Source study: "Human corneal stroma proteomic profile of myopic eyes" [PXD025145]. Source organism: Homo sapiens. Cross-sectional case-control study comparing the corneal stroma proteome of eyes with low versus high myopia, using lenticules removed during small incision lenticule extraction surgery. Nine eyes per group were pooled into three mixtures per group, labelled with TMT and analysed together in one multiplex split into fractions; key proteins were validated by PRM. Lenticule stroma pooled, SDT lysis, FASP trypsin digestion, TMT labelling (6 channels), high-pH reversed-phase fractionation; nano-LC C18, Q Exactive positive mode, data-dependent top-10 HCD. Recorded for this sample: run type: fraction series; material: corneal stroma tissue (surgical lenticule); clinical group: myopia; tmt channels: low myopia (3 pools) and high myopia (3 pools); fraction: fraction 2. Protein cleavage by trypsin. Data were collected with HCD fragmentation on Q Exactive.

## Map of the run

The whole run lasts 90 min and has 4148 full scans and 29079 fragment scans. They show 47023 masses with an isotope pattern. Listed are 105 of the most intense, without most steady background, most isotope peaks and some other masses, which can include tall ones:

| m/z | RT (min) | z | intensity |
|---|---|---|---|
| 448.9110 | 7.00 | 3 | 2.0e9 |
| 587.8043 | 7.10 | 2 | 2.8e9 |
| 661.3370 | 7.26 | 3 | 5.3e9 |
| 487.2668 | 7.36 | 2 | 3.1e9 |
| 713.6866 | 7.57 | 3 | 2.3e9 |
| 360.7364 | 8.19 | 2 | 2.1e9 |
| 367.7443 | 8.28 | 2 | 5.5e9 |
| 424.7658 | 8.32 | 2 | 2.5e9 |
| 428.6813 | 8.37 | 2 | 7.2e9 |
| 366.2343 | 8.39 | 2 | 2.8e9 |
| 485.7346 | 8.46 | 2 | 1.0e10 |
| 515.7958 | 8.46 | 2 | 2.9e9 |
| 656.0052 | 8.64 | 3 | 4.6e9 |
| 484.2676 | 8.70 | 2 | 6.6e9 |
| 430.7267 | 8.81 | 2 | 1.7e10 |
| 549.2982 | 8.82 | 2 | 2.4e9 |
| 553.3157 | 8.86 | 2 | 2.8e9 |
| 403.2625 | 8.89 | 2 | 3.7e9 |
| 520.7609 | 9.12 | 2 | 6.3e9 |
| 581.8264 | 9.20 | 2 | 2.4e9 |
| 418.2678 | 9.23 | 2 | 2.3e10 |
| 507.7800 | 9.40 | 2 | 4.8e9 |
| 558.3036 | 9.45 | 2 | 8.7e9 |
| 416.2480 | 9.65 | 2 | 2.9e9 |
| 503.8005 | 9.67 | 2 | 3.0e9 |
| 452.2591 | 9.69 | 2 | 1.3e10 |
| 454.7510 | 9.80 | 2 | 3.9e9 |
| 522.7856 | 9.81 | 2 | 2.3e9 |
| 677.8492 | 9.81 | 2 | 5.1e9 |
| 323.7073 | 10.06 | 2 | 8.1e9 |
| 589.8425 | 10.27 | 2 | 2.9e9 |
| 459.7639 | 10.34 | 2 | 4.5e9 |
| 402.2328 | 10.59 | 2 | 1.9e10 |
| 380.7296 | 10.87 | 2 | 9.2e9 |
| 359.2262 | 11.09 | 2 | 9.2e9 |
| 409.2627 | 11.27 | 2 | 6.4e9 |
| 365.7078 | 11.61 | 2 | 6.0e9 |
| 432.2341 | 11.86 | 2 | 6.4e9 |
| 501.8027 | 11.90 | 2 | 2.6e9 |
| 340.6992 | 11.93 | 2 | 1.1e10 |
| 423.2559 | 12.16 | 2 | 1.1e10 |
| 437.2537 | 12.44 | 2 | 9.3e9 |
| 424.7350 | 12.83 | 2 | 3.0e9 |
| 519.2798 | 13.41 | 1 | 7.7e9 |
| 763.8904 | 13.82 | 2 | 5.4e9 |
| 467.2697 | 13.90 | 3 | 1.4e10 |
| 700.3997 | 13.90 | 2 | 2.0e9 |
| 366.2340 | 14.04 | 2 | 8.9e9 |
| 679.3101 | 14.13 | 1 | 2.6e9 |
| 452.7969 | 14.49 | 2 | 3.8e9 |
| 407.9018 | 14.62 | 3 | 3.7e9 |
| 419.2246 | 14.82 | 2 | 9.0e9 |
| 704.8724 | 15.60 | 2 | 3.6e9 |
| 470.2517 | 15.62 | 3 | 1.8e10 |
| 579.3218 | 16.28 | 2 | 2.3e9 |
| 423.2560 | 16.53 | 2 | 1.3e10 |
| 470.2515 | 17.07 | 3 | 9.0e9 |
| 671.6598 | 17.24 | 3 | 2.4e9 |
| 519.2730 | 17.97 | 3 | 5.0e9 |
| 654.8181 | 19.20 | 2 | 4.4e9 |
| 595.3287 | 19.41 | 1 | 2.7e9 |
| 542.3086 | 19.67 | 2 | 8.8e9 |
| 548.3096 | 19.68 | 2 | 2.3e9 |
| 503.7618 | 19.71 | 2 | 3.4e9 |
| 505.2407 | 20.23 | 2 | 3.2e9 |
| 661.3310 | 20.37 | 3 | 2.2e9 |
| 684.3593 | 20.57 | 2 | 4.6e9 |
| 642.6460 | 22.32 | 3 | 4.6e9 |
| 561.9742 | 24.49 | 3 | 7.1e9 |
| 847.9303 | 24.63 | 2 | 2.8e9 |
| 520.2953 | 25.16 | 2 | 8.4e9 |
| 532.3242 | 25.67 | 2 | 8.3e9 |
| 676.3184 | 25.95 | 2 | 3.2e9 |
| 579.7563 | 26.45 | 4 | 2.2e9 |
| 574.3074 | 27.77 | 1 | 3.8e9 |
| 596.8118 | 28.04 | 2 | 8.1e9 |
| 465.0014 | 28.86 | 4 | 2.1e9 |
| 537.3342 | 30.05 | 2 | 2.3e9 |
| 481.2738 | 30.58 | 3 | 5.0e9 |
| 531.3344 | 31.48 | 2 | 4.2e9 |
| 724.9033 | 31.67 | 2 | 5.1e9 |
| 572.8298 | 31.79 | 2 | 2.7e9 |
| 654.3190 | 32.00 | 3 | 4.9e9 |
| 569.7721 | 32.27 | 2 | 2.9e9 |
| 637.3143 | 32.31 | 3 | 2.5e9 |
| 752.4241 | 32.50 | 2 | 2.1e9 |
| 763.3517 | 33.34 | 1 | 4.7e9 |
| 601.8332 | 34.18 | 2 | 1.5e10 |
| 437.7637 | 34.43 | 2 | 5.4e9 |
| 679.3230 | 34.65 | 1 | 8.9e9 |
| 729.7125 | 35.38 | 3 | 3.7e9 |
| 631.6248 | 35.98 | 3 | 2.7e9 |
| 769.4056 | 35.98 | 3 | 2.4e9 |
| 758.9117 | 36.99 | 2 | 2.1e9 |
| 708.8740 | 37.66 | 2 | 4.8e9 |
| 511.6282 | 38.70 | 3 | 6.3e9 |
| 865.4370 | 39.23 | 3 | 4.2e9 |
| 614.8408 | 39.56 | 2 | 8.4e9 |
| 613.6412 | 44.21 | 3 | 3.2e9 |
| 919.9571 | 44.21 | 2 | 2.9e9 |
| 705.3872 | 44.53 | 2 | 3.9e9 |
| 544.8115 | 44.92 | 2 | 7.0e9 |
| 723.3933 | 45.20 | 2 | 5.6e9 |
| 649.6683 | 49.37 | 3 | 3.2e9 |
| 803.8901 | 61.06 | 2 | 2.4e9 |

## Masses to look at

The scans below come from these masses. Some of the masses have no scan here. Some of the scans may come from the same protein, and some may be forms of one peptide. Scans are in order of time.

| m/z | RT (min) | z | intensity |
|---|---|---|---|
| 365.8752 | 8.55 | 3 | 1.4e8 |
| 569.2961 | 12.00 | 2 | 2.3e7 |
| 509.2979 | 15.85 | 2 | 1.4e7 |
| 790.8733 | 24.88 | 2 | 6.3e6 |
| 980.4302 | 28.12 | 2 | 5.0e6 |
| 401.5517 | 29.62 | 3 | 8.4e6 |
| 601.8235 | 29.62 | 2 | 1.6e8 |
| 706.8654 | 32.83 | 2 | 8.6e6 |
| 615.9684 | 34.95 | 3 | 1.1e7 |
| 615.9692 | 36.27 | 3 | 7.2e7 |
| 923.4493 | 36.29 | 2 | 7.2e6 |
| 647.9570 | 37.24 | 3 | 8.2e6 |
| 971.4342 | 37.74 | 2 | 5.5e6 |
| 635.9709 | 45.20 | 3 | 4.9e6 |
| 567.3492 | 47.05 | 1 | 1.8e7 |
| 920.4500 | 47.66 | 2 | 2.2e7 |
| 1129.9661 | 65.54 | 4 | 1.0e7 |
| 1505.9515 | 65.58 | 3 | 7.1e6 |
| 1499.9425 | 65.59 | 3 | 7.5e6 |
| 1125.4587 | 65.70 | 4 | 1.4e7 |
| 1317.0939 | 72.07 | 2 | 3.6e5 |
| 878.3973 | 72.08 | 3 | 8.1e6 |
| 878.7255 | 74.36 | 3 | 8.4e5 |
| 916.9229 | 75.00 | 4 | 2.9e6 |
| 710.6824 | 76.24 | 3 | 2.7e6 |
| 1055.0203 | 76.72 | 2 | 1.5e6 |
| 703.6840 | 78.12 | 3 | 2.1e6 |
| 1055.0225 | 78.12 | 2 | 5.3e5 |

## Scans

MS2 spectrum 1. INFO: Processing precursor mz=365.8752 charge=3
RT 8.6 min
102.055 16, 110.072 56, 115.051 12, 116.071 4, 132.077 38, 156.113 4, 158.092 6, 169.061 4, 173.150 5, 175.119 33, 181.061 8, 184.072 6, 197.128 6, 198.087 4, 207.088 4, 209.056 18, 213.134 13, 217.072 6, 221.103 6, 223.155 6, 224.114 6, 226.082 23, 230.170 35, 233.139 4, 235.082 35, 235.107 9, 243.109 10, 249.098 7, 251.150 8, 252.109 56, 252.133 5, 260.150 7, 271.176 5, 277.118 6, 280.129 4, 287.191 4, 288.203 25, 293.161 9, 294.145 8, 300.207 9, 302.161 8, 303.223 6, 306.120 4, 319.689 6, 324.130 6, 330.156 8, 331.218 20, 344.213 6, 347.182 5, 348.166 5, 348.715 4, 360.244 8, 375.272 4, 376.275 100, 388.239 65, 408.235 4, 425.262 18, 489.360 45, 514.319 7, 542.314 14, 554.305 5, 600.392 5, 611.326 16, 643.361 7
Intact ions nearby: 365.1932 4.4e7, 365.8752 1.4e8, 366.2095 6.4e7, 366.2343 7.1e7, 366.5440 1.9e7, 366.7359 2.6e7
Labelled peaks: y1 +R (175.119), y2 +L (288.203), y3 +H (425.262), y3^2 (213.134), y4 +E (554.305), y5 +G (611.326), b1 +[TMT6plex]-T (331.218), b2 +G (388.239), b4 +PG (542.314), y1-NH3 (158.092), y2-NH3 (271.176), y3-NH3 (408.235), a1 (303.223), a2 (360.244), a4 (514.319), int. GEH-H2O (306.120), int. GEH (324.130), imm(E) (102.055), imm(H) (110.072), cleaved tag (230.170)
Possible identities: {"[TMT6plex]-TGPGEHLR": "99%"}
From: Thrombospondin-4 (THBS4, P35443) (or a close relative)

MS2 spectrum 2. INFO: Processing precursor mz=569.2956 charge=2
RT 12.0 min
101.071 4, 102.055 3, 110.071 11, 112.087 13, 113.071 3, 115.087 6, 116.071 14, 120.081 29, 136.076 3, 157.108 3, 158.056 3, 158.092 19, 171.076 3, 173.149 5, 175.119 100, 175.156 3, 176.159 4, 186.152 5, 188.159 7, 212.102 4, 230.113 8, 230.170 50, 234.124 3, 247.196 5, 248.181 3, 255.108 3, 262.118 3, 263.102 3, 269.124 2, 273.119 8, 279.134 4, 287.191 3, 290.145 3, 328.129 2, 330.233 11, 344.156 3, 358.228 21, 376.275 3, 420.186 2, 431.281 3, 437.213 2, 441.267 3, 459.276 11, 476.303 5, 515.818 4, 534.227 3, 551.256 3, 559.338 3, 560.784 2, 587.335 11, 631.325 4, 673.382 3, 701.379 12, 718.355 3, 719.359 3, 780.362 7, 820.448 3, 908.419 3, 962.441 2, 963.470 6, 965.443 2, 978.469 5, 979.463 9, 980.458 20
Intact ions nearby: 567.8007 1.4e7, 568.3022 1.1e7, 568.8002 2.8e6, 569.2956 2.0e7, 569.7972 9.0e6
Labelled peaks: y1 +R (175.119), y2 +D (290.145), y3 +F (437.213), y4 +N (551.256), y6 +TQ (780.362), b1 +[TMT6plex]-Q (358.228), b2 +T (459.276), b3 +Q (587.335), b4 +N (701.379), b6 +FD (963.470), y1-H2O (157.108), y1-NH3 (158.092), y2-NH3 (273.119), y3-NH3 (420.186), y4-NH3 (534.227), b2-H2O (441.267), a1 (330.233), a2 (431.281), a3 (559.338), a4 (673.382), parent-NH3^2 (560.784), int. TQ-H2O (212.102), int. TQ (230.113), int. NF-CO (234.124), int. NF (262.118), int. FD (263.102), int. TQN (344.156), imm(Q) (101.071), imm(R-NH3) (112.087), imm(F) (120.081), cleaved tag (230.170)
Possible identities: {"[TMT6plex]-QTQNFDR": "99%"}
From: Thrombospondin-4 (THBS4, P35443)

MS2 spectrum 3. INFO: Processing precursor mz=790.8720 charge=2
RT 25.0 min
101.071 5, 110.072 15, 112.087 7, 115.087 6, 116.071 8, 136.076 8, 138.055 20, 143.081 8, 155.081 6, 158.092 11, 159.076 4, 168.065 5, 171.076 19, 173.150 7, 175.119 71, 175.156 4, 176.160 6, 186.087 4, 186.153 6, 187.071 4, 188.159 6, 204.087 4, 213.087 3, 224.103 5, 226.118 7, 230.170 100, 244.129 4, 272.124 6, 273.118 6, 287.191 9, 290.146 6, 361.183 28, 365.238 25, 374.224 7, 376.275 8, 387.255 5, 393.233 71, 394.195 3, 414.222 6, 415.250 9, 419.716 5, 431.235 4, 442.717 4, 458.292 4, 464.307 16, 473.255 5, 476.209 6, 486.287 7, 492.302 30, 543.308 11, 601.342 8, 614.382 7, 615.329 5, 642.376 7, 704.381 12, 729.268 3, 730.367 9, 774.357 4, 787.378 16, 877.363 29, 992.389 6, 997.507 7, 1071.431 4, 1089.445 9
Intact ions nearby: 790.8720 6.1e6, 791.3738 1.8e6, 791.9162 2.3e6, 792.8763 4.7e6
Labelled peaks: y1 +R (175.119), y2 +D (290.146), y3 +A (361.183), y4 +D (476.209), y8 (877.363), y9 +N[Deamidated] (992.389), y10 +P (1089.445), b1 +[TMT6plex]-Y (393.233), b2 +V (492.302), b4 +PN[Deamidated] (704.381), y1-NH3 (158.092), y2-NH3 (273.118), y10-H2O (1071.431), a1 (365.238), a2 (464.307), int. DA-CO (159.076), int. GQ (186.087), int. DA (187.071), int. PN[Deamidated] (213.087), imm(Q) (101.071), imm(R-NH3) (112.087), imm(Y) (136.076), cleaved tag (230.170)
Possible identities: {"[TMT6plex]-YVPN[Deamidated]SGQEDADR": "99%"}
From: Thrombospondin-4 (THBS4, P35443)

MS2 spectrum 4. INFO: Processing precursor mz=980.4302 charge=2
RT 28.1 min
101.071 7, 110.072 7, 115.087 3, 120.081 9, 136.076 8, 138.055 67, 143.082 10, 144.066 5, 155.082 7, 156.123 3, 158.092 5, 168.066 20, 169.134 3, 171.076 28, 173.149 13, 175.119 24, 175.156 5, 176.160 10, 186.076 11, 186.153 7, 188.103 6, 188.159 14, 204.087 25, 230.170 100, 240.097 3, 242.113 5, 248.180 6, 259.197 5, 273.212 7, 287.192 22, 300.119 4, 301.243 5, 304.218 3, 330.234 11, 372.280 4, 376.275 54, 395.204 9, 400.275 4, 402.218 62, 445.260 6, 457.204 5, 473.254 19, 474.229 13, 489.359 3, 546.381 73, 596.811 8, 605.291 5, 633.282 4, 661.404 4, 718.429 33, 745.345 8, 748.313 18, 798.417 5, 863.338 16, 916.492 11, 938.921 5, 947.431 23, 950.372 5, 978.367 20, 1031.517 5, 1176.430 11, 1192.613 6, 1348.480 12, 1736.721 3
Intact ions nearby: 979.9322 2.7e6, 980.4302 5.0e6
Labelled peaks: y1 +K[TMT6plex] (376.275), y2 +I (489.359), y3 +G (546.381), y4 +D (661.404), y5 +G (718.429), b1 +[TMT6plex]-G (287.192), b2 +D (402.218), b3 +A (473.254), b4 +C[Carbamidomethyl] (633.282), b5 +D (748.313), b6 +D (863.338), b7 +D (978.367), y7-CH4SO (916.492), y8-CH4SO (1031.517), b9-CH4SO (1176.430), b11-CH4SO (1348.480), a1 (259.197), a3 (445.260), a4 (605.291), a7 (950.372), parent-CH4SO^2 (947.431), cleaved tag (230.170)
Possible identities: {"[TMT6plex]-GDAC[Carbamidomethyl]DDDM[Oxidation]DGDGIK[TMT6plex] at M+2": "99%"}
From: Thrombospondin-4 (THBS4, P35443)

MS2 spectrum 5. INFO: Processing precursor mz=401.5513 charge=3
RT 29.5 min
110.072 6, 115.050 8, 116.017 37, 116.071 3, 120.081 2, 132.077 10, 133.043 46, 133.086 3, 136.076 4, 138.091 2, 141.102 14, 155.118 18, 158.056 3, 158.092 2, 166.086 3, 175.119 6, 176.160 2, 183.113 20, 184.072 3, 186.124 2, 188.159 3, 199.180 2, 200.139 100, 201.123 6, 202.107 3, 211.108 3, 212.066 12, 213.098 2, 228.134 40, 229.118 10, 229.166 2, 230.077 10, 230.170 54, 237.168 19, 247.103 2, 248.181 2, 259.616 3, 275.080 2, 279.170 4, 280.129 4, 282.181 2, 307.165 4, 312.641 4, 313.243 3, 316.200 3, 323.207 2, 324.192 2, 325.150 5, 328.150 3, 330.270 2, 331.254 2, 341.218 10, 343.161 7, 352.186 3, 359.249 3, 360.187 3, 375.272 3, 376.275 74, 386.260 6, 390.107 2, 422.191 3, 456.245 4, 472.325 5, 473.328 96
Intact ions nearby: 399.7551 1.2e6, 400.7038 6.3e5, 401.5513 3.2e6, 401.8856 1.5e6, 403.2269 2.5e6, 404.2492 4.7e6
Labelled peaks: y1 +K[TMT6plex] (376.275), y2 +P (473.328), y2^2 (237.168), b2 +NI (228.134), b3 +L (341.218), b4 +D (456.245), y1-NH3 (359.249), b2-NH3 (211.108), b3-H2O (323.207), b3-NH3 (324.192), a2 (200.139), int. LD-CO (201.123), int. LD (229.118), int. DN (230.077), int. NC[Carbamidomethyl] (275.080), int. LDN (343.161), int. DNC[Carbamidomethyl] (390.107), imm(C(cam)) (133.043), cleaved tag (230.170)
Possible identities: {"NILDNC[Carbamidomethyl]PK[TMT6plex]": "95%"}
From: Thrombospondin-4 (THBS4, P35443)

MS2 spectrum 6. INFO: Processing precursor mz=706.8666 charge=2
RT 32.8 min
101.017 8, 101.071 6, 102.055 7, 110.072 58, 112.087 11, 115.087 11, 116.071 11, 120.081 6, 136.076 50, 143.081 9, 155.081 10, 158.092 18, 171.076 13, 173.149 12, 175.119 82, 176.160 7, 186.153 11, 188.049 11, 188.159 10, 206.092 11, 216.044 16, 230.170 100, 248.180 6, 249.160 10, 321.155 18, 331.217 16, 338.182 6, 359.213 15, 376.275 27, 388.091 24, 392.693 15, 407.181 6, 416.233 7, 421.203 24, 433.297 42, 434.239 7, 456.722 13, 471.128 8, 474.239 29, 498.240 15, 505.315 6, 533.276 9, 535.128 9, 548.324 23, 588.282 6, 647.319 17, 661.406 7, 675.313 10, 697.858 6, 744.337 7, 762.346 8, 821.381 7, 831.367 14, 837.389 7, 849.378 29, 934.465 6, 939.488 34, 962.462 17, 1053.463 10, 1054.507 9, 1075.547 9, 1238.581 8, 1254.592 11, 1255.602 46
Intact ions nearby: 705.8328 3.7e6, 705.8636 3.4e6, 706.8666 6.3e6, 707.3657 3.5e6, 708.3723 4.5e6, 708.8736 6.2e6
Labelled peaks: y1 +R (175.119), y2 +Y (338.182), y9 (939.488), y10 +N[Deamidated] (1054.507), b1 +[TMT6plex]-E (359.213), b2 +N[Deamidated] (474.239), b4 +GG (588.282), b5 +S (675.313), b6 +S (762.346), b7 +S (849.378), b8 +I (962.462), b9 +L (1075.547), y1-NH3 (158.092), y2-NH3 (321.155), y3-NH3 (434.239), b6-H2O (744.337), b7-H2O (831.367), a1 (331.217), a5 (647.319), a7 (821.381), a8 (934.465), parent-H2O^2 (697.858), imm(E) (102.055), imm(R-NH3) (112.087), imm(Y) (136.076), cleaved tag (230.170)
Possible identities: {"[TMT6plex]-EN[Deamidated]GGSSSILYR": "99%"}
From: Beta-2-syntrophin (SNTB2, Q13425)

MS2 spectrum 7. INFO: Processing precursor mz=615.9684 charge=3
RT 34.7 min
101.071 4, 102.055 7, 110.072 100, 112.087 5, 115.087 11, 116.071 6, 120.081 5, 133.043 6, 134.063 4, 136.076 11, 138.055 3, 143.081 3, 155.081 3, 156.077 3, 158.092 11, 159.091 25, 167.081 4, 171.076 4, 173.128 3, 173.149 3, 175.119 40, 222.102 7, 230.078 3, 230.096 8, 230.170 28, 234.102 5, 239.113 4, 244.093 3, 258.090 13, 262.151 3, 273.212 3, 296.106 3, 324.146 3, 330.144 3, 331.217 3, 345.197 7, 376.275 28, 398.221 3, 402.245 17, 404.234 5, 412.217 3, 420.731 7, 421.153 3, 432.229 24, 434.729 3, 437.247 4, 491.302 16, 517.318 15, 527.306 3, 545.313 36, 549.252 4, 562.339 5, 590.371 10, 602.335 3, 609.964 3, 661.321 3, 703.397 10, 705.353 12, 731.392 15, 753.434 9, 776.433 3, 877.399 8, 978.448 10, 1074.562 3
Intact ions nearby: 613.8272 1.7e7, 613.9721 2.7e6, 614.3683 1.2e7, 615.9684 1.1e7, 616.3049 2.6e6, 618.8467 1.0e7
Labelled peaks: y1 +R (175.119), y3 +QV (402.245), y6 +TSD (705.353), y8 +GD (877.399), y9 +T (978.448), b1 +[TMT6plex]-N[Deamidated] (345.197), b2 +S (432.229), b3 +L (545.313), b4 +W (731.392), b5^2 +H (434.729), y1-NH3 (158.092), y10-H2O^2 (549.252), b3-H2O (527.306), a2 (404.234), a3 (517.318), a4 (703.397), parent-H2O^3 (609.964), int. HT (239.113), int. DQ (244.093), int. WH (324.146), imm(Q) (101.071), imm(H) (110.072), imm(R-NH3) (112.087), imm(W) (159.091), cleaved tag (230.170)
Possible identities: {"[TMT6plex]-N[Deamidated]SLWHTGDTSDQVR": "99%"}
From: Thrombospondin-4 (THBS4, P35443)

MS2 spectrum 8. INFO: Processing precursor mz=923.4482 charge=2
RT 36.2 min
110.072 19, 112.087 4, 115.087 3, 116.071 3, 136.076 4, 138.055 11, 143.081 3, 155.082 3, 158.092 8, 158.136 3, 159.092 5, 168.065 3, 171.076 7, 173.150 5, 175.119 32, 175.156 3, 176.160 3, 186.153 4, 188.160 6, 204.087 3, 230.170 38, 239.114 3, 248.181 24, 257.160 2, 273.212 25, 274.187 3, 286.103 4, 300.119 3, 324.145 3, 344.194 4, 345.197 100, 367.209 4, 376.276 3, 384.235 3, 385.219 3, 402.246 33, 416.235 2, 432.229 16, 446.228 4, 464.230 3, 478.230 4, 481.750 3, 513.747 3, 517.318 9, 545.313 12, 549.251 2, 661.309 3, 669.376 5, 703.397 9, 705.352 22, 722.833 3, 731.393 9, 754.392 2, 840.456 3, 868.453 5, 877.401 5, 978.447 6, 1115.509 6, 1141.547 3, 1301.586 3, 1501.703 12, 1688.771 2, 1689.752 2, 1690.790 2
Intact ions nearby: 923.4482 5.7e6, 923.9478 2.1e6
The same neutral mass as scan 7, at another charge, but 2 min later. Recurring here: scan 7's b2, b3, b4, y1, y3, y6, y8 and y9.
Labelled peaks: y1 +R (175.119), y2 +V (274.187), y3 +Q (402.246), y6 +TSD (705.352), y8 +GD (877.401), y9 +T (978.447), y10 +H (1115.509), y11 +W (1301.586), y13 +SL (1501.703), b1 +[TMT6plex]-N[Deamidated] (345.197), b2 +S (432.229), b3 +L (545.313), b4 +W (731.393), b5 +H (868.453), b8 +TGD (1141.547), b11^2 +TSD (722.833), y1-NH3 (158.092), y2-NH3 (257.160), y3-H2O (384.235), y3-NH3 (385.219), y10-H2O^2 (549.251), a3 (517.318), a4 (703.397), a5 (840.456), int. HT (239.114), int. WH (324.145), imm(H) (110.072), imm(R-NH3) (112.087), imm(W) (159.092), cleaved tag (230.170)
Possible identities: {"[TMT6plex]-N[Deamidated]SLWHTGDTSDQVR": "99%"}
From: Thrombospondin-4 (THBS4, P35443)

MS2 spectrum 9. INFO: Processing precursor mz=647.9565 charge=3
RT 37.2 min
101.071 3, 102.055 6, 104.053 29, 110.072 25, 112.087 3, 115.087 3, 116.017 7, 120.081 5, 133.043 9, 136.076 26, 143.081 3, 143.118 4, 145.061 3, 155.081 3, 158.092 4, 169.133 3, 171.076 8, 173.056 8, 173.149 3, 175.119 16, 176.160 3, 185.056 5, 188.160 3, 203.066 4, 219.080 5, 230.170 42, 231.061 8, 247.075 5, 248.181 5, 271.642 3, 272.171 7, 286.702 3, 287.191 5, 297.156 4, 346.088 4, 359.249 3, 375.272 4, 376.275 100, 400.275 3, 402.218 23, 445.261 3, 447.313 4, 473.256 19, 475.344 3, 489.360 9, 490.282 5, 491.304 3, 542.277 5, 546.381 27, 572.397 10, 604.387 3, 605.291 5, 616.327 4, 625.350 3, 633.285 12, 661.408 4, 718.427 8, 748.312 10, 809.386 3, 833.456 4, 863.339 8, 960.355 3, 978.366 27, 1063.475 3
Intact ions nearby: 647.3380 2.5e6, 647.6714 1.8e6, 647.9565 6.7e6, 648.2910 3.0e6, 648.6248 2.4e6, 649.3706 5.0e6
Labelled peaks: y1 +K[TMT6plex] (376.275), y2 +I (489.360), y3 +G (546.381), y4 +D (661.408), y5 +G (718.427), y6 +D (833.456), b1 +[TMT6plex]-G (287.191), b2 +D (402.218), b3 +A (473.256), b4 +C[Carbamidomethyl] (633.285), b5 +D (748.312), b6 +D (863.339), b7 +D (978.366), y1-NH3 (359.249), b7-H2O (960.355), a3 (445.261), a4 (605.291), int. DG-CO (145.061), int. DG (173.056), int. DD-CO (203.066), int. DM-CO (219.080), int. DD (231.061), int. DM (247.075), int. DDD (346.088), imm(M) (104.053), imm(C(cam)) (133.043), cleaved tag (230.170)
Possible identities: {"[TMT6plex]-GDAC[Carbamidomethyl]DDDMDGDGIK[TMT6plex]": "99%"}
From: Thrombospondin-4 (THBS4, P35443)

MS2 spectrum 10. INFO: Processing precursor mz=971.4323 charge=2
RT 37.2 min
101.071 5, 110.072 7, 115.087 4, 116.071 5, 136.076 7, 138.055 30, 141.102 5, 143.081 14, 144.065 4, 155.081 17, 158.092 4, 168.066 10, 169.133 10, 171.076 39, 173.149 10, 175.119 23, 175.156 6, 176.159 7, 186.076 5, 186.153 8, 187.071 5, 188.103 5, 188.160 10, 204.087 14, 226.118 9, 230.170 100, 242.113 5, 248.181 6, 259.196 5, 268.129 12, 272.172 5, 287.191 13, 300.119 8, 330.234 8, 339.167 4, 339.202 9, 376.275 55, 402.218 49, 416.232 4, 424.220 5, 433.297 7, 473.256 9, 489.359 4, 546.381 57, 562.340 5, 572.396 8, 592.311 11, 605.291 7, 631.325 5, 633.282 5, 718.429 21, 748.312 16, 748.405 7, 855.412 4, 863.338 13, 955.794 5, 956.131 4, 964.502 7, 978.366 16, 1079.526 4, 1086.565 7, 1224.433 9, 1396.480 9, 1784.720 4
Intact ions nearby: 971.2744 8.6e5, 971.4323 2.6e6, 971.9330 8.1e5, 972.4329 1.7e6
Same neutral mass as scan 9, in a different charge state and at about the same time. The peaks in common include scan 9's b4, b5, b6, b7, y1, y2, y3 and y5.
Labelled peaks: y1 +K[TMT6plex] (376.275), y2 +I (489.359), y3 +G (546.381), y5 +GD (718.429), y7 +MD (964.502), y8 +D (1079.526), b1 +[TMT6plex]-G (287.191), b2 +D (402.218), b3 +A (473.256), b4 +C[Carbamidomethyl] (633.282), b5 +D (748.312), b6 +D (863.338), b7 +D (978.366), b9 +MD (1224.433), b11 +GD (1396.480), a1 (259.196), a4 (605.291), cleaved tag (230.170)
Possible identities: {"[TMT6plex]-GDAC[Carbamidomethyl]DDDMDGDGIK[TMT6plex]": "99%"}
From: Thrombospondin-4 (THBS4, P35443)

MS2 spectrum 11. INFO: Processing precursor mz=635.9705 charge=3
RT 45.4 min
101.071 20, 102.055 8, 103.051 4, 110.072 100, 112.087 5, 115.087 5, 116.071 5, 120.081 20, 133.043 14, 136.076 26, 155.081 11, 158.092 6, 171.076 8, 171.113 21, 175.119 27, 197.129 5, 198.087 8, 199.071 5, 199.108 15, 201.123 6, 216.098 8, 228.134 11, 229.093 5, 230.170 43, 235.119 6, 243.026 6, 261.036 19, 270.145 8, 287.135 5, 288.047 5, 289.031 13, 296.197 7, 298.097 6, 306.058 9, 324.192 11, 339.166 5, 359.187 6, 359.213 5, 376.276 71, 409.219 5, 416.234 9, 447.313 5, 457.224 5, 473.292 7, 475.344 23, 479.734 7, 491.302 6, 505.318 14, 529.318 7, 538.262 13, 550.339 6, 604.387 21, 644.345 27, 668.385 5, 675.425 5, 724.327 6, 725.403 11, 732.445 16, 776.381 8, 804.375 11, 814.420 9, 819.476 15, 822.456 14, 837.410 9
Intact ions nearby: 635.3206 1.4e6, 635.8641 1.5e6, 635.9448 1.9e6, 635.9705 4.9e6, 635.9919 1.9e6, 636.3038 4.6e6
Labelled peaks: y4 (538.262), y6 +AD (724.327), y7 +L (837.410), b2 +[TMT6plex]-GE (416.234), b3 +L (529.318), b4 +D (644.345), b5 +C[Carbamidomethyl] (804.375), y2-NH3 (287.135), a5 (776.381), imm(Q) (101.071), imm(E) (102.055), imm(H) (110.072), imm(R-NH3) (112.087), imm(F) (120.081), imm(C(cam)) (133.043), cleaved tag (230.170)
Possible identities: {"[TMT6plex]-GELDC[Carbamidomethyl]HQLADSFRE": "99%"}
From: Insulin-like growth factor-binding protein 4 (IGFBP4, P22692)

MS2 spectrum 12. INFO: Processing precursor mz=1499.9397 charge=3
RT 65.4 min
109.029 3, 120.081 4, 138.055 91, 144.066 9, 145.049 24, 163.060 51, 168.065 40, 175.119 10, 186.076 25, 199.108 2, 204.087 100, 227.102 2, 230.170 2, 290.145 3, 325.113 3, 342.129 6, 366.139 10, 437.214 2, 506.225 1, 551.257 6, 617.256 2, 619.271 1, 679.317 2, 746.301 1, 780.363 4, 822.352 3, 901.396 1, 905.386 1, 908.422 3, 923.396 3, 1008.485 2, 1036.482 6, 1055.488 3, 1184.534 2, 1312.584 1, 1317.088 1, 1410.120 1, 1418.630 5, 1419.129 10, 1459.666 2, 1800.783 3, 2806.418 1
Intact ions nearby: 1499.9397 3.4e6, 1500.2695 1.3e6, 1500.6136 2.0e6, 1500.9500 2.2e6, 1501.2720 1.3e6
Labelled peaks: y1 +R (175.119), y2 +D (290.145), y3 +F (437.214), y4 +N (551.257), y5 +Q (679.317), y6 +T (780.363), y7 +Q (908.422), y8 +F (1055.488), y9 +E (1184.534), y10 +Q (1312.584), y11 +F (1459.666), y14 +PED (1800.783), b3 +[TMT6plex]-C[Carbamidomethyl]ND (619.271), HexNAc fragment oxonium (138.055), HexNAc fragment oxonium (144.066), HexNAc-2H2O oxonium (168.065), HexNAc-H2O oxonium (186.076), HexNAc oxonium (204.087), HexHexNAc oxonium (366.139), Y0^2 (1317.088), Y1^2 (1418.630), int. PE-CO (199.108), int. PE (227.102), int. PED (342.129), int. EFQT (506.225), int. PEDFQ (617.256), int. PEDFQE (746.301), imm(F) (120.081), cleaved tag (230.170), Y1^2 isotope (1419.129)
Possible identities: {"[TMT6plex]-C[Carbamidomethyl]N[Glycan:HexNAc2Hex9]DTIPEDFQEFQTQNFDR": "90%"}
From: Thrombospondin-4 (THBS4, P35443)

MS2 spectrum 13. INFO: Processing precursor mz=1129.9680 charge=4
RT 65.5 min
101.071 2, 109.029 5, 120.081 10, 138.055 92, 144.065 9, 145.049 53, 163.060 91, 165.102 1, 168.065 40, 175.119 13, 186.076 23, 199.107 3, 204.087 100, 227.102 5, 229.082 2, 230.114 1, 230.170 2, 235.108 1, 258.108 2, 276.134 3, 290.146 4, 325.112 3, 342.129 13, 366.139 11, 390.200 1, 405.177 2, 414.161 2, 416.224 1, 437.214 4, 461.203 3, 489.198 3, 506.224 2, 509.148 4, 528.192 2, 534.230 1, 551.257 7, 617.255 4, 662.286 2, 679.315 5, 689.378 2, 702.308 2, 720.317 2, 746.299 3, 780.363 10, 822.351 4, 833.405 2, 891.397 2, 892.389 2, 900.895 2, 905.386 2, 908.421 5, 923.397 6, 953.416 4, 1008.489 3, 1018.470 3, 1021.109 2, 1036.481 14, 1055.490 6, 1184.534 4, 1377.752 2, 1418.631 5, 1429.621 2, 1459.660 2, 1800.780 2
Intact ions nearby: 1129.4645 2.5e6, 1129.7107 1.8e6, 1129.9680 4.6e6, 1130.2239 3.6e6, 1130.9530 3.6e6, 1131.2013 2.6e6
Labelled peaks: -
Possible identities: unidentified

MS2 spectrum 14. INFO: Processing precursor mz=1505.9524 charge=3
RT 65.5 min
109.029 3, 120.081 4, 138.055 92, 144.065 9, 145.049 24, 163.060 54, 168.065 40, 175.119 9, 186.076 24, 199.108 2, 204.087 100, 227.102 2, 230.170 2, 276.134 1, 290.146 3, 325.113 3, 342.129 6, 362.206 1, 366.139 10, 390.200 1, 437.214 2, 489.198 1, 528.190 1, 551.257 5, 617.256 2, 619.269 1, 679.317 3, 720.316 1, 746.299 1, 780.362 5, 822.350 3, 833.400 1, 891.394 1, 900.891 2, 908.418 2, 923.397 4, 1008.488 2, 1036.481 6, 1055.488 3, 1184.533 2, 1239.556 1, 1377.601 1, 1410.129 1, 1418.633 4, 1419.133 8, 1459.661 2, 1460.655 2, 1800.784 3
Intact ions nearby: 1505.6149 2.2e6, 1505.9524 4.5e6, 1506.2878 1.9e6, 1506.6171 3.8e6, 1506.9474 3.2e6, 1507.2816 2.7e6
Labelled peaks: -
Possible identities: no reliable match

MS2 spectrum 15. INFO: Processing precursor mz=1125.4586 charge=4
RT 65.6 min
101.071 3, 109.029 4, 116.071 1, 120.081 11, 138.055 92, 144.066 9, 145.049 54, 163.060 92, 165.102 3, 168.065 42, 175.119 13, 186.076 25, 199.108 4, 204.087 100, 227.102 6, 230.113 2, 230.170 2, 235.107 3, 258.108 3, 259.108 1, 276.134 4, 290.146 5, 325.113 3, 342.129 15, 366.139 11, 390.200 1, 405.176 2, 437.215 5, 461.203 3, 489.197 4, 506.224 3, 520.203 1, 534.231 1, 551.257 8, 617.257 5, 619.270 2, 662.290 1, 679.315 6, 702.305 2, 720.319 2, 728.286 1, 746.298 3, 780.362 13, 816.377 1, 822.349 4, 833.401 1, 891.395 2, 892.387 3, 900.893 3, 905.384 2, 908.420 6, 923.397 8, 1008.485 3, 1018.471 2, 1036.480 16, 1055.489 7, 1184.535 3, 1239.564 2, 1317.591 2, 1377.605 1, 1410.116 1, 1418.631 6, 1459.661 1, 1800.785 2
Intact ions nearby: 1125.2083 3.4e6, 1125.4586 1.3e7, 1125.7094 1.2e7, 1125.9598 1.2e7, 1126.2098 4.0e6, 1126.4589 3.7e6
Labelled peaks: -
Possible identities: no reliable match

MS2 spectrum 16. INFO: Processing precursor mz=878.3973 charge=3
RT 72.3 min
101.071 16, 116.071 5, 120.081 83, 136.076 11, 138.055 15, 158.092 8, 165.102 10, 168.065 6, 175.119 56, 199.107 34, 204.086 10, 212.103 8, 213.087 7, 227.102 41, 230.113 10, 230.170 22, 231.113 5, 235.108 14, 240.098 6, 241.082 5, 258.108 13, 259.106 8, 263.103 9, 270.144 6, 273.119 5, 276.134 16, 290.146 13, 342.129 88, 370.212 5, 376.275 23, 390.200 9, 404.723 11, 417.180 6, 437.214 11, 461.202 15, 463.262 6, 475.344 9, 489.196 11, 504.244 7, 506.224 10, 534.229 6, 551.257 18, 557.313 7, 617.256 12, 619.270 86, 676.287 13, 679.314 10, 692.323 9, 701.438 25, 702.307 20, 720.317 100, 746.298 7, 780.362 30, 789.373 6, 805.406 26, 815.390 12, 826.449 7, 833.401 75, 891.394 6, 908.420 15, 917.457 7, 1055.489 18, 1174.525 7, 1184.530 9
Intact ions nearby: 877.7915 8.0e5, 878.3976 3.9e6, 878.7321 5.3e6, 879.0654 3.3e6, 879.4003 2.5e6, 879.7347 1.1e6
Relative to scan 2, the neutral mass is about 1495.59 Da heavier. The peaks in common include that scan's y1, y2, y3, y4 and y6.
Labelled peaks: y1 +R (175.119), y2 +D (290.146), y3 +F (437.214), y4 +N (551.257), y4^2 (276.134), y5 +Q (679.314), y6 +T (780.362), y7 +Q (908.420), y8 +F (1055.489), y9 +E (1184.530), b1 +[TMT6plex]-C[Carbamidomethyl] (390.200), b2 +N (504.244), b3 +D (619.270), b4 +T (720.317), b5 +I (833.401), b8 +PED (1174.525), y1-NH3 (158.092), y2-NH3 (273.119), y4-NH3 (534.229), y7-NH3 (891.394), b4-H2O (702.307), b5-H2O (815.390), a4 (692.323), a5 (805.406), int. PE-CO (199.107), int. QT-H2O (212.103), int. PE (227.102), int. QT (230.113), int. DF-CO (235.108), int. QE-H2O (240.098), int. QE (258.108), int. DF (263.103), int. PED (342.129), int. PEDF (489.196), int. EFQT (506.224), int. PEDFQ (617.256), int. PEDFQE (746.298), imm(Q) (101.071), imm(F) (120.081), cleaved tag (230.170)
Possible identities: {"[TMT6plex]-C[Carbamidomethyl]NDTIPEDFQEFQTQNFDR": "99%"}
From: Thrombospondin-4 (THBS4, P35443)

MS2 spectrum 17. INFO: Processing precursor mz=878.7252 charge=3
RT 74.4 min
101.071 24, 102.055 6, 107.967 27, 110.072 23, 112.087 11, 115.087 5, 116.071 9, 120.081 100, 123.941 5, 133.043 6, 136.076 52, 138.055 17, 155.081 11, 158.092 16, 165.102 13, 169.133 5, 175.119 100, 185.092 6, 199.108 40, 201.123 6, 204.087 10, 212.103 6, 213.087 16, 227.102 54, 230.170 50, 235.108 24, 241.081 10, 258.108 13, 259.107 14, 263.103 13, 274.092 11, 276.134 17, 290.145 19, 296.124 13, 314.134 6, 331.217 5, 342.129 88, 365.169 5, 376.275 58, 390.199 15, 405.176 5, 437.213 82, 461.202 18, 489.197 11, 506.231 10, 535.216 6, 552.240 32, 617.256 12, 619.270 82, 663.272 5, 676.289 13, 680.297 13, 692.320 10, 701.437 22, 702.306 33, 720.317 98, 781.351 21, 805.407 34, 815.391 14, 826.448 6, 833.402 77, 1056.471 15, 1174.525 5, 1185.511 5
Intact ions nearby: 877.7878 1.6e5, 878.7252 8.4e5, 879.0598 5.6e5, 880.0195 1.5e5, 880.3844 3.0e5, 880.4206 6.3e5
Compared with scan 16, the neutral mass is about 0.98 Da heavier. The peaks in common include scan 16's b1, b3, b4, b5, b8, y1, y2 and y3. Shifted by that mass: that scan's y4 to 552.240, y5 to 680.297, y6 to 781.351, y8 to 1056.471, y9 to 1185.511.
Labelled peaks: y1 +R (175.119), y2 +D (290.145), y3 +F (437.213), y4 +N[Deamidated] (552.240), y5 +Q (680.297), y6 +T (781.351), y8 +FQ (1056.471), y9 +E (1185.511), b1 +[TMT6plex]-C[Carbamidomethyl] (390.199), b3 +ND (619.270), b4 +T (720.317), b5 +I (833.402), b8 +PED (1174.525), y1-NH3 (158.092), y4-NH3 (535.216), y5-NH3 (663.272), b4-H2O (702.306), b5-H2O (815.391), a4 (692.320), a5 (805.407), int. PE-CO (199.108), int. PE (227.102), int. DF-CO (235.108), int. QE (258.108), int. DF (263.103), int. FQ (276.134), int. PED (342.129), int. FQE (405.176), int. PEDF (489.197), int. PEDFQ (617.256), imm(Q) (101.071), imm(E) (102.055), imm(R-NH3) (112.087), imm(F) (120.081), imm(C(cam)) (133.043), cleaved tag (230.170)
Possible identities: {"[TMT6plex]-C[Carbamidomethyl]NDTIPEDFQEFQTQN[Deamidated]FDR": "99%"}
From: Thrombospondin-4 (THBS4, P35443)

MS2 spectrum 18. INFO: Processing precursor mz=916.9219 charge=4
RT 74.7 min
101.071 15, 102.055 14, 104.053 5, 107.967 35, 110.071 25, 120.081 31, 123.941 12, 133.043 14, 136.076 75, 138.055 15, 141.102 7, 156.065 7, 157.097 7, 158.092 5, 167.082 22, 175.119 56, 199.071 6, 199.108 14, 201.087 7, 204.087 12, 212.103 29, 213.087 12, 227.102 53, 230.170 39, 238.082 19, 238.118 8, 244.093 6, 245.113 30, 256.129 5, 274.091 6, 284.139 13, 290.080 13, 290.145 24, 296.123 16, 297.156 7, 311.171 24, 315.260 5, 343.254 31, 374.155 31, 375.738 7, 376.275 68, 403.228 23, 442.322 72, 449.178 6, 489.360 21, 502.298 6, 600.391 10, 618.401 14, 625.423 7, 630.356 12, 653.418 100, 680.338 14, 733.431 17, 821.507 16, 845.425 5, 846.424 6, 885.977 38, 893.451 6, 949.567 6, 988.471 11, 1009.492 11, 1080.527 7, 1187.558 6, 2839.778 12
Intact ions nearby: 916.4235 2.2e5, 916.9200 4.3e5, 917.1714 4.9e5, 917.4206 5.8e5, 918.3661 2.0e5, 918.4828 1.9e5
Labelled peaks: y1 +R (175.119), y2 +D (290.145), y3 +I (403.228), y4 +V (502.298), y5 +Q (630.356), y8 +DQD (988.471), b1 +[TMT6plex]-L (343.254), b2 +V (442.322), b4 +PN (653.418), b6 +PA (821.507), b7 +Q (949.567), y1-NH3 (158.092), a1 (315.260), a4 (625.423), int. PAQ (297.156), int. VPN (311.171), imm(Q) (101.071), imm(E) (102.055), imm(F) (120.081), imm(C(cam)) (133.043), cleaved tag (230.170)
Possible identities: {"[TMT6plex]-LVPNPAQEDSNSDGVGDIC[Carbamidomethyl]ESDFDQDQVIDR at M+1": "90%"}
From: Thrombospondin-4 (THBS4, P35443)

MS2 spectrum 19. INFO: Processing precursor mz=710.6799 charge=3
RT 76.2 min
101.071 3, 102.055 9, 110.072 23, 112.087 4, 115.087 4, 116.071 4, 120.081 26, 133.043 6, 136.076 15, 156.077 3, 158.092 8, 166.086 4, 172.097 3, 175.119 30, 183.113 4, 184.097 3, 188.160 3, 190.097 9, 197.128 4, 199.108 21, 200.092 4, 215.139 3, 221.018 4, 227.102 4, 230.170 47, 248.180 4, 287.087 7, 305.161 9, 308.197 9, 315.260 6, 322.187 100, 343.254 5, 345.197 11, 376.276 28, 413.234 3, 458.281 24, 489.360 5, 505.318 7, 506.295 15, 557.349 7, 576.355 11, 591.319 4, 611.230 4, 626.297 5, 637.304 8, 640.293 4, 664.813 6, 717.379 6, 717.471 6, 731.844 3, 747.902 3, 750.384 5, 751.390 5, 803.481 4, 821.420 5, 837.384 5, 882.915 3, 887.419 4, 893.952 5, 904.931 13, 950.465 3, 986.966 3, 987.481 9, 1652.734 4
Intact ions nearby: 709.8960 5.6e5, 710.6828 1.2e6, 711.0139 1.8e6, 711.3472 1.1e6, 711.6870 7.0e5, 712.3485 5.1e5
Labelled peaks: y1 +R (175.119), y2 +F (322.187), b1 +[TMT6plex]-I (343.254), b2 +D (458.281), b3 +V (557.349), b4 +C[Carbamidomethyl] (717.379), y1-NH3 (158.092), y2-NH3 (305.161), a1 (315.260), imm(E) (102.055), imm(R-NH3) (112.087), imm(F) (120.081), imm(C(cam)) (133.043), cleaved tag (230.170)
Possible identities: {"[TMT6plex]-IDVC[Carbamidomethyl]PENAEVTLTDFR and a sodium ion in place of a proton (+21.982 Da), position not fixed by the fragments": "40%", "another sequence or form": "60%"}
From: Thrombospondin-4 (THBS4, P35443) (or a close relative), if the peptide is right

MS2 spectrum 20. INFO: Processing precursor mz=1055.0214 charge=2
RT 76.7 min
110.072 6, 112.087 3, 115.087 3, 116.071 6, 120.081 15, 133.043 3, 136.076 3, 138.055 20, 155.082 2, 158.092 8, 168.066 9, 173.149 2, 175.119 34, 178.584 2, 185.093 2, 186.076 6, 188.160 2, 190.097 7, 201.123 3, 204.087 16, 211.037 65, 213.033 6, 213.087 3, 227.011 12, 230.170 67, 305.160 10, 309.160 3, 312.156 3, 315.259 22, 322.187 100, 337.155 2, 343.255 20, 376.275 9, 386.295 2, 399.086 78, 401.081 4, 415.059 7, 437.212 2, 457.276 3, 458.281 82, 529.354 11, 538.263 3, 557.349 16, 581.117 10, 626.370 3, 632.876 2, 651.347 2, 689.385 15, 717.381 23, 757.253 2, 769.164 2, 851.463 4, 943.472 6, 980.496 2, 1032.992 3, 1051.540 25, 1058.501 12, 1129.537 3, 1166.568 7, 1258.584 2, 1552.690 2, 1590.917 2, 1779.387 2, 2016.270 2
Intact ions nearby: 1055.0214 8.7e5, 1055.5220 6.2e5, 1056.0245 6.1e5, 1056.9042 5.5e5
Labelled peaks: y1 +R (175.119), y2 +F (322.187), y3 +D (437.212), y4 +T (538.263), y5 +L (651.347), y7 +VT (851.463), y8 +E (980.496), y9 +A (1051.540), y10 +N[Deamidated] (1166.568), y13 +C[Carbamidomethyl]PE (1552.690), b1 +[TMT6plex]-I (343.255), b2 +D (458.281), b3 +V (557.349), b4 +C[Carbamidomethyl] (717.381), b6 +PE (943.472), b7 +N[Deamidated] (1058.501), b8 +A (1129.537), b9 +E (1258.584), y1-NH3 (158.092), y2-NH3 (305.160), a1 (315.259), a3 (529.354), a4 (689.385), int. VT (201.123), imm(R-NH3) (112.087), imm(F) (120.081), imm(C(cam)) (133.043), cleaved tag (230.170)
Possible identities: {"[TMT6plex]-IDVC[Carbamidomethyl]PEN[Deamidated]AEVTLTDFR": "99%"}
From: Thrombospondin-4 (THBS4, P35443) (or a close relative)

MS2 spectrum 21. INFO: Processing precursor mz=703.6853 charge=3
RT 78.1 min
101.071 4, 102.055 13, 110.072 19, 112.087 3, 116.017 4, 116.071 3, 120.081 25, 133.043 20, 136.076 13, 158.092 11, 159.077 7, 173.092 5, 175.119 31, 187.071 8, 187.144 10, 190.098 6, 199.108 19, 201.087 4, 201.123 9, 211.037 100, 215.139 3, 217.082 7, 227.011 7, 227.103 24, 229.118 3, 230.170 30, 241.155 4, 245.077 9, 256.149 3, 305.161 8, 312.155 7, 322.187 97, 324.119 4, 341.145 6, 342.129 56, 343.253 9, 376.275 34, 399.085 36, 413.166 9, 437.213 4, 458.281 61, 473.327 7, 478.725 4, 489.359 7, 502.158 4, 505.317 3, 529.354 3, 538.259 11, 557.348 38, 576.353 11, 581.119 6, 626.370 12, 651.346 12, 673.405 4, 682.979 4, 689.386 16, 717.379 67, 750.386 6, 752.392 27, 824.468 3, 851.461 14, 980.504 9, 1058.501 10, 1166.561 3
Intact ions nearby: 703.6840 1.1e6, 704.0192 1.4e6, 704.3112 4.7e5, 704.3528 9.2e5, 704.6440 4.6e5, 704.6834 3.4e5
Same neutral mass as scan 20, at another charge. Shared peaks include that scan's y1, y2, y3, y4, y5, y7, y8 and y10.
Labelled peaks: y1 +R (175.119), y2 +F (322.187), y3 +D (437.213), y4 +T (538.259), y5 +L (651.346), y6 +T (752.392), y7 +V (851.461), y8 +E (980.504), y10 +N[Deamidated]A (1166.561), b1 +[TMT6plex]-I (343.253), b2 +D (458.281), b3 +V (557.348), b4 +C[Carbamidomethyl] (717.379), b7 +PEN[Deamidated] (1058.501), y1-NH3 (158.092), y2-NH3 (305.161), a3 (529.354), a4 (689.386), int. N[Deamidated]A-CO (159.077), int. AE-CO (173.092), int. N[Deamidated]A (187.071), int. TL-CO (187.144), int. PE-CO (199.108), int. AE (201.087), int. VT (201.123), int. TL (215.139), int. TD (217.082), int. PE (227.103), int. EV (229.118), int. EN[Deamidated] (245.077), int. PEN[Deamidated]-H2O (324.119), int. PEN[Deamidated] (342.129), int. PEN[Deamidated]A (413.166), int. C[Carbamidomethyl]PEN[Deamidated] (502.158), imm(E) (102.055), imm(R-NH3) (112.087), imm(F) (120.081), imm(C(cam)) (133.043), cleaved tag (230.170)
Possible identities: {"[TMT6plex]-IDVC[Carbamidomethyl]PEN[Deamidated]AEVTLTDFR": "98%"}
From: Thrombospondin-4 (THBS4, P35443) (or a close relative)

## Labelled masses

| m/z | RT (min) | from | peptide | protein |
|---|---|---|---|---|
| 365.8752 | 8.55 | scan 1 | [TMT6plex]-TGPGEHLR | THBS4 (or a close relative) |
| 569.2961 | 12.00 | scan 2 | [TMT6plex]-QTQNFDR | THBS4 |
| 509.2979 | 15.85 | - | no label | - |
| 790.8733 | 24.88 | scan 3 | [TMT6plex]-YVPN[Deamidated]SGQEDADR | THBS4 |
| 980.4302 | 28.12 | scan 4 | [TMT6plex]-GDAC[Carbamidomethyl]DDDM[Oxidation]DGDGIK[TMT6plex] at M+2 | THBS4 |
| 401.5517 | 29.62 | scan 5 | NILDNC[Carbamidomethyl]PK[TMT6plex] | THBS4 |
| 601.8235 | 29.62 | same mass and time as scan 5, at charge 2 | NILDNC[Carbamidomethyl]PK[TMT6plex] | THBS4 |
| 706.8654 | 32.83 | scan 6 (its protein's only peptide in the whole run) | [TMT6plex]-EN[Deamidated]GGSSSILYR | SNTB2 (rests on one peptide) |
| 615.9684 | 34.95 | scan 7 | [TMT6plex]-N[Deamidated]SLWHTGDTSDQVR | THBS4 |
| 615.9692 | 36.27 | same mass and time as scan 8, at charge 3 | [TMT6plex]-N[Deamidated]SLWHTGDTSDQVR | THBS4 |
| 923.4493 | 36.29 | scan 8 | [TMT6plex]-N[Deamidated]SLWHTGDTSDQVR | THBS4 |
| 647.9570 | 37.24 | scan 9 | [TMT6plex]-GDAC[Carbamidomethyl]DDDMDGDGIK[TMT6plex] | THBS4 |
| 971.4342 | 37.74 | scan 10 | [TMT6plex]-GDAC[Carbamidomethyl]DDDMDGDGIK[TMT6plex] | THBS4 |
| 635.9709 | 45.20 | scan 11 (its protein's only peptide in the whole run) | [TMT6plex]-GELDC[Carbamidomethyl]HQLADSFRE | IGFBP4 (rests on one peptide) |
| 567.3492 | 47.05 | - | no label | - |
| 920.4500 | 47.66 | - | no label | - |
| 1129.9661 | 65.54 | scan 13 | no label | - |
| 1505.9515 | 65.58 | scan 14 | no label | - |
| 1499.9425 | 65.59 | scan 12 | [TMT6plex]-C[Carbamidomethyl]N[Glycan:HexNAc2Hex9]DTIPEDFQEFQTQNFDR | THBS4 |
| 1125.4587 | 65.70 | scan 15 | no label | - |
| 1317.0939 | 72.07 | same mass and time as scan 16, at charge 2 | [TMT6plex]-C[Carbamidomethyl]NDTIPEDFQEFQTQNFDR | THBS4 |
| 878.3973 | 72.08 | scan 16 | [TMT6plex]-C[Carbamidomethyl]NDTIPEDFQEFQTQNFDR | THBS4 |
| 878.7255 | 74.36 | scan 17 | [TMT6plex]-C[Carbamidomethyl]NDTIPEDFQEFQTQN[Deamidated]FDR | THBS4 |
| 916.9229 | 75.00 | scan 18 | [TMT6plex]-LVPNPAQEDSNSDGVGDIC[Carbamidomethyl]ESDFDQDQVIDR at M+1 | THBS4 |
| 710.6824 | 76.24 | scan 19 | [TMT6plex]-IDVC[Carbamidomethyl]PENAEVTLTDFR plus a sodium ion in place of a proton (+21.982 Da), site not determined (only a guess) | THBS4 (or a close relative), if the peptide is right |
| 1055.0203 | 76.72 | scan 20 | [TMT6plex]-IDVC[Carbamidomethyl]PEN[Deamidated]AEVTLTDFR | THBS4 (or a close relative) |
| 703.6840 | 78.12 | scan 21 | [TMT6plex]-IDVC[Carbamidomethyl]PEN[Deamidated]AEVTLTDFR | THBS4 (or a close relative) |
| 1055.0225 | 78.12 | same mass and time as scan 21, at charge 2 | [TMT6plex]-IDVC[Carbamidomethyl]PEN[Deamidated]AEVTLTDFR | THBS4 (or a close relative) |

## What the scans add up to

- Scans 1, 2, 3, 4, 5, 7, 8, 9, 10, 12, 16, 17, 18, 20 and 21: 9 peptides of Thrombospondin-4 (THBS4, P35443). These scans cover residues 489-500, 563-584, 685-731, 843-864 and 940-958 of its 961 residues. 2 of the peptides could also come from a close relative. Scan 19 may belong here too.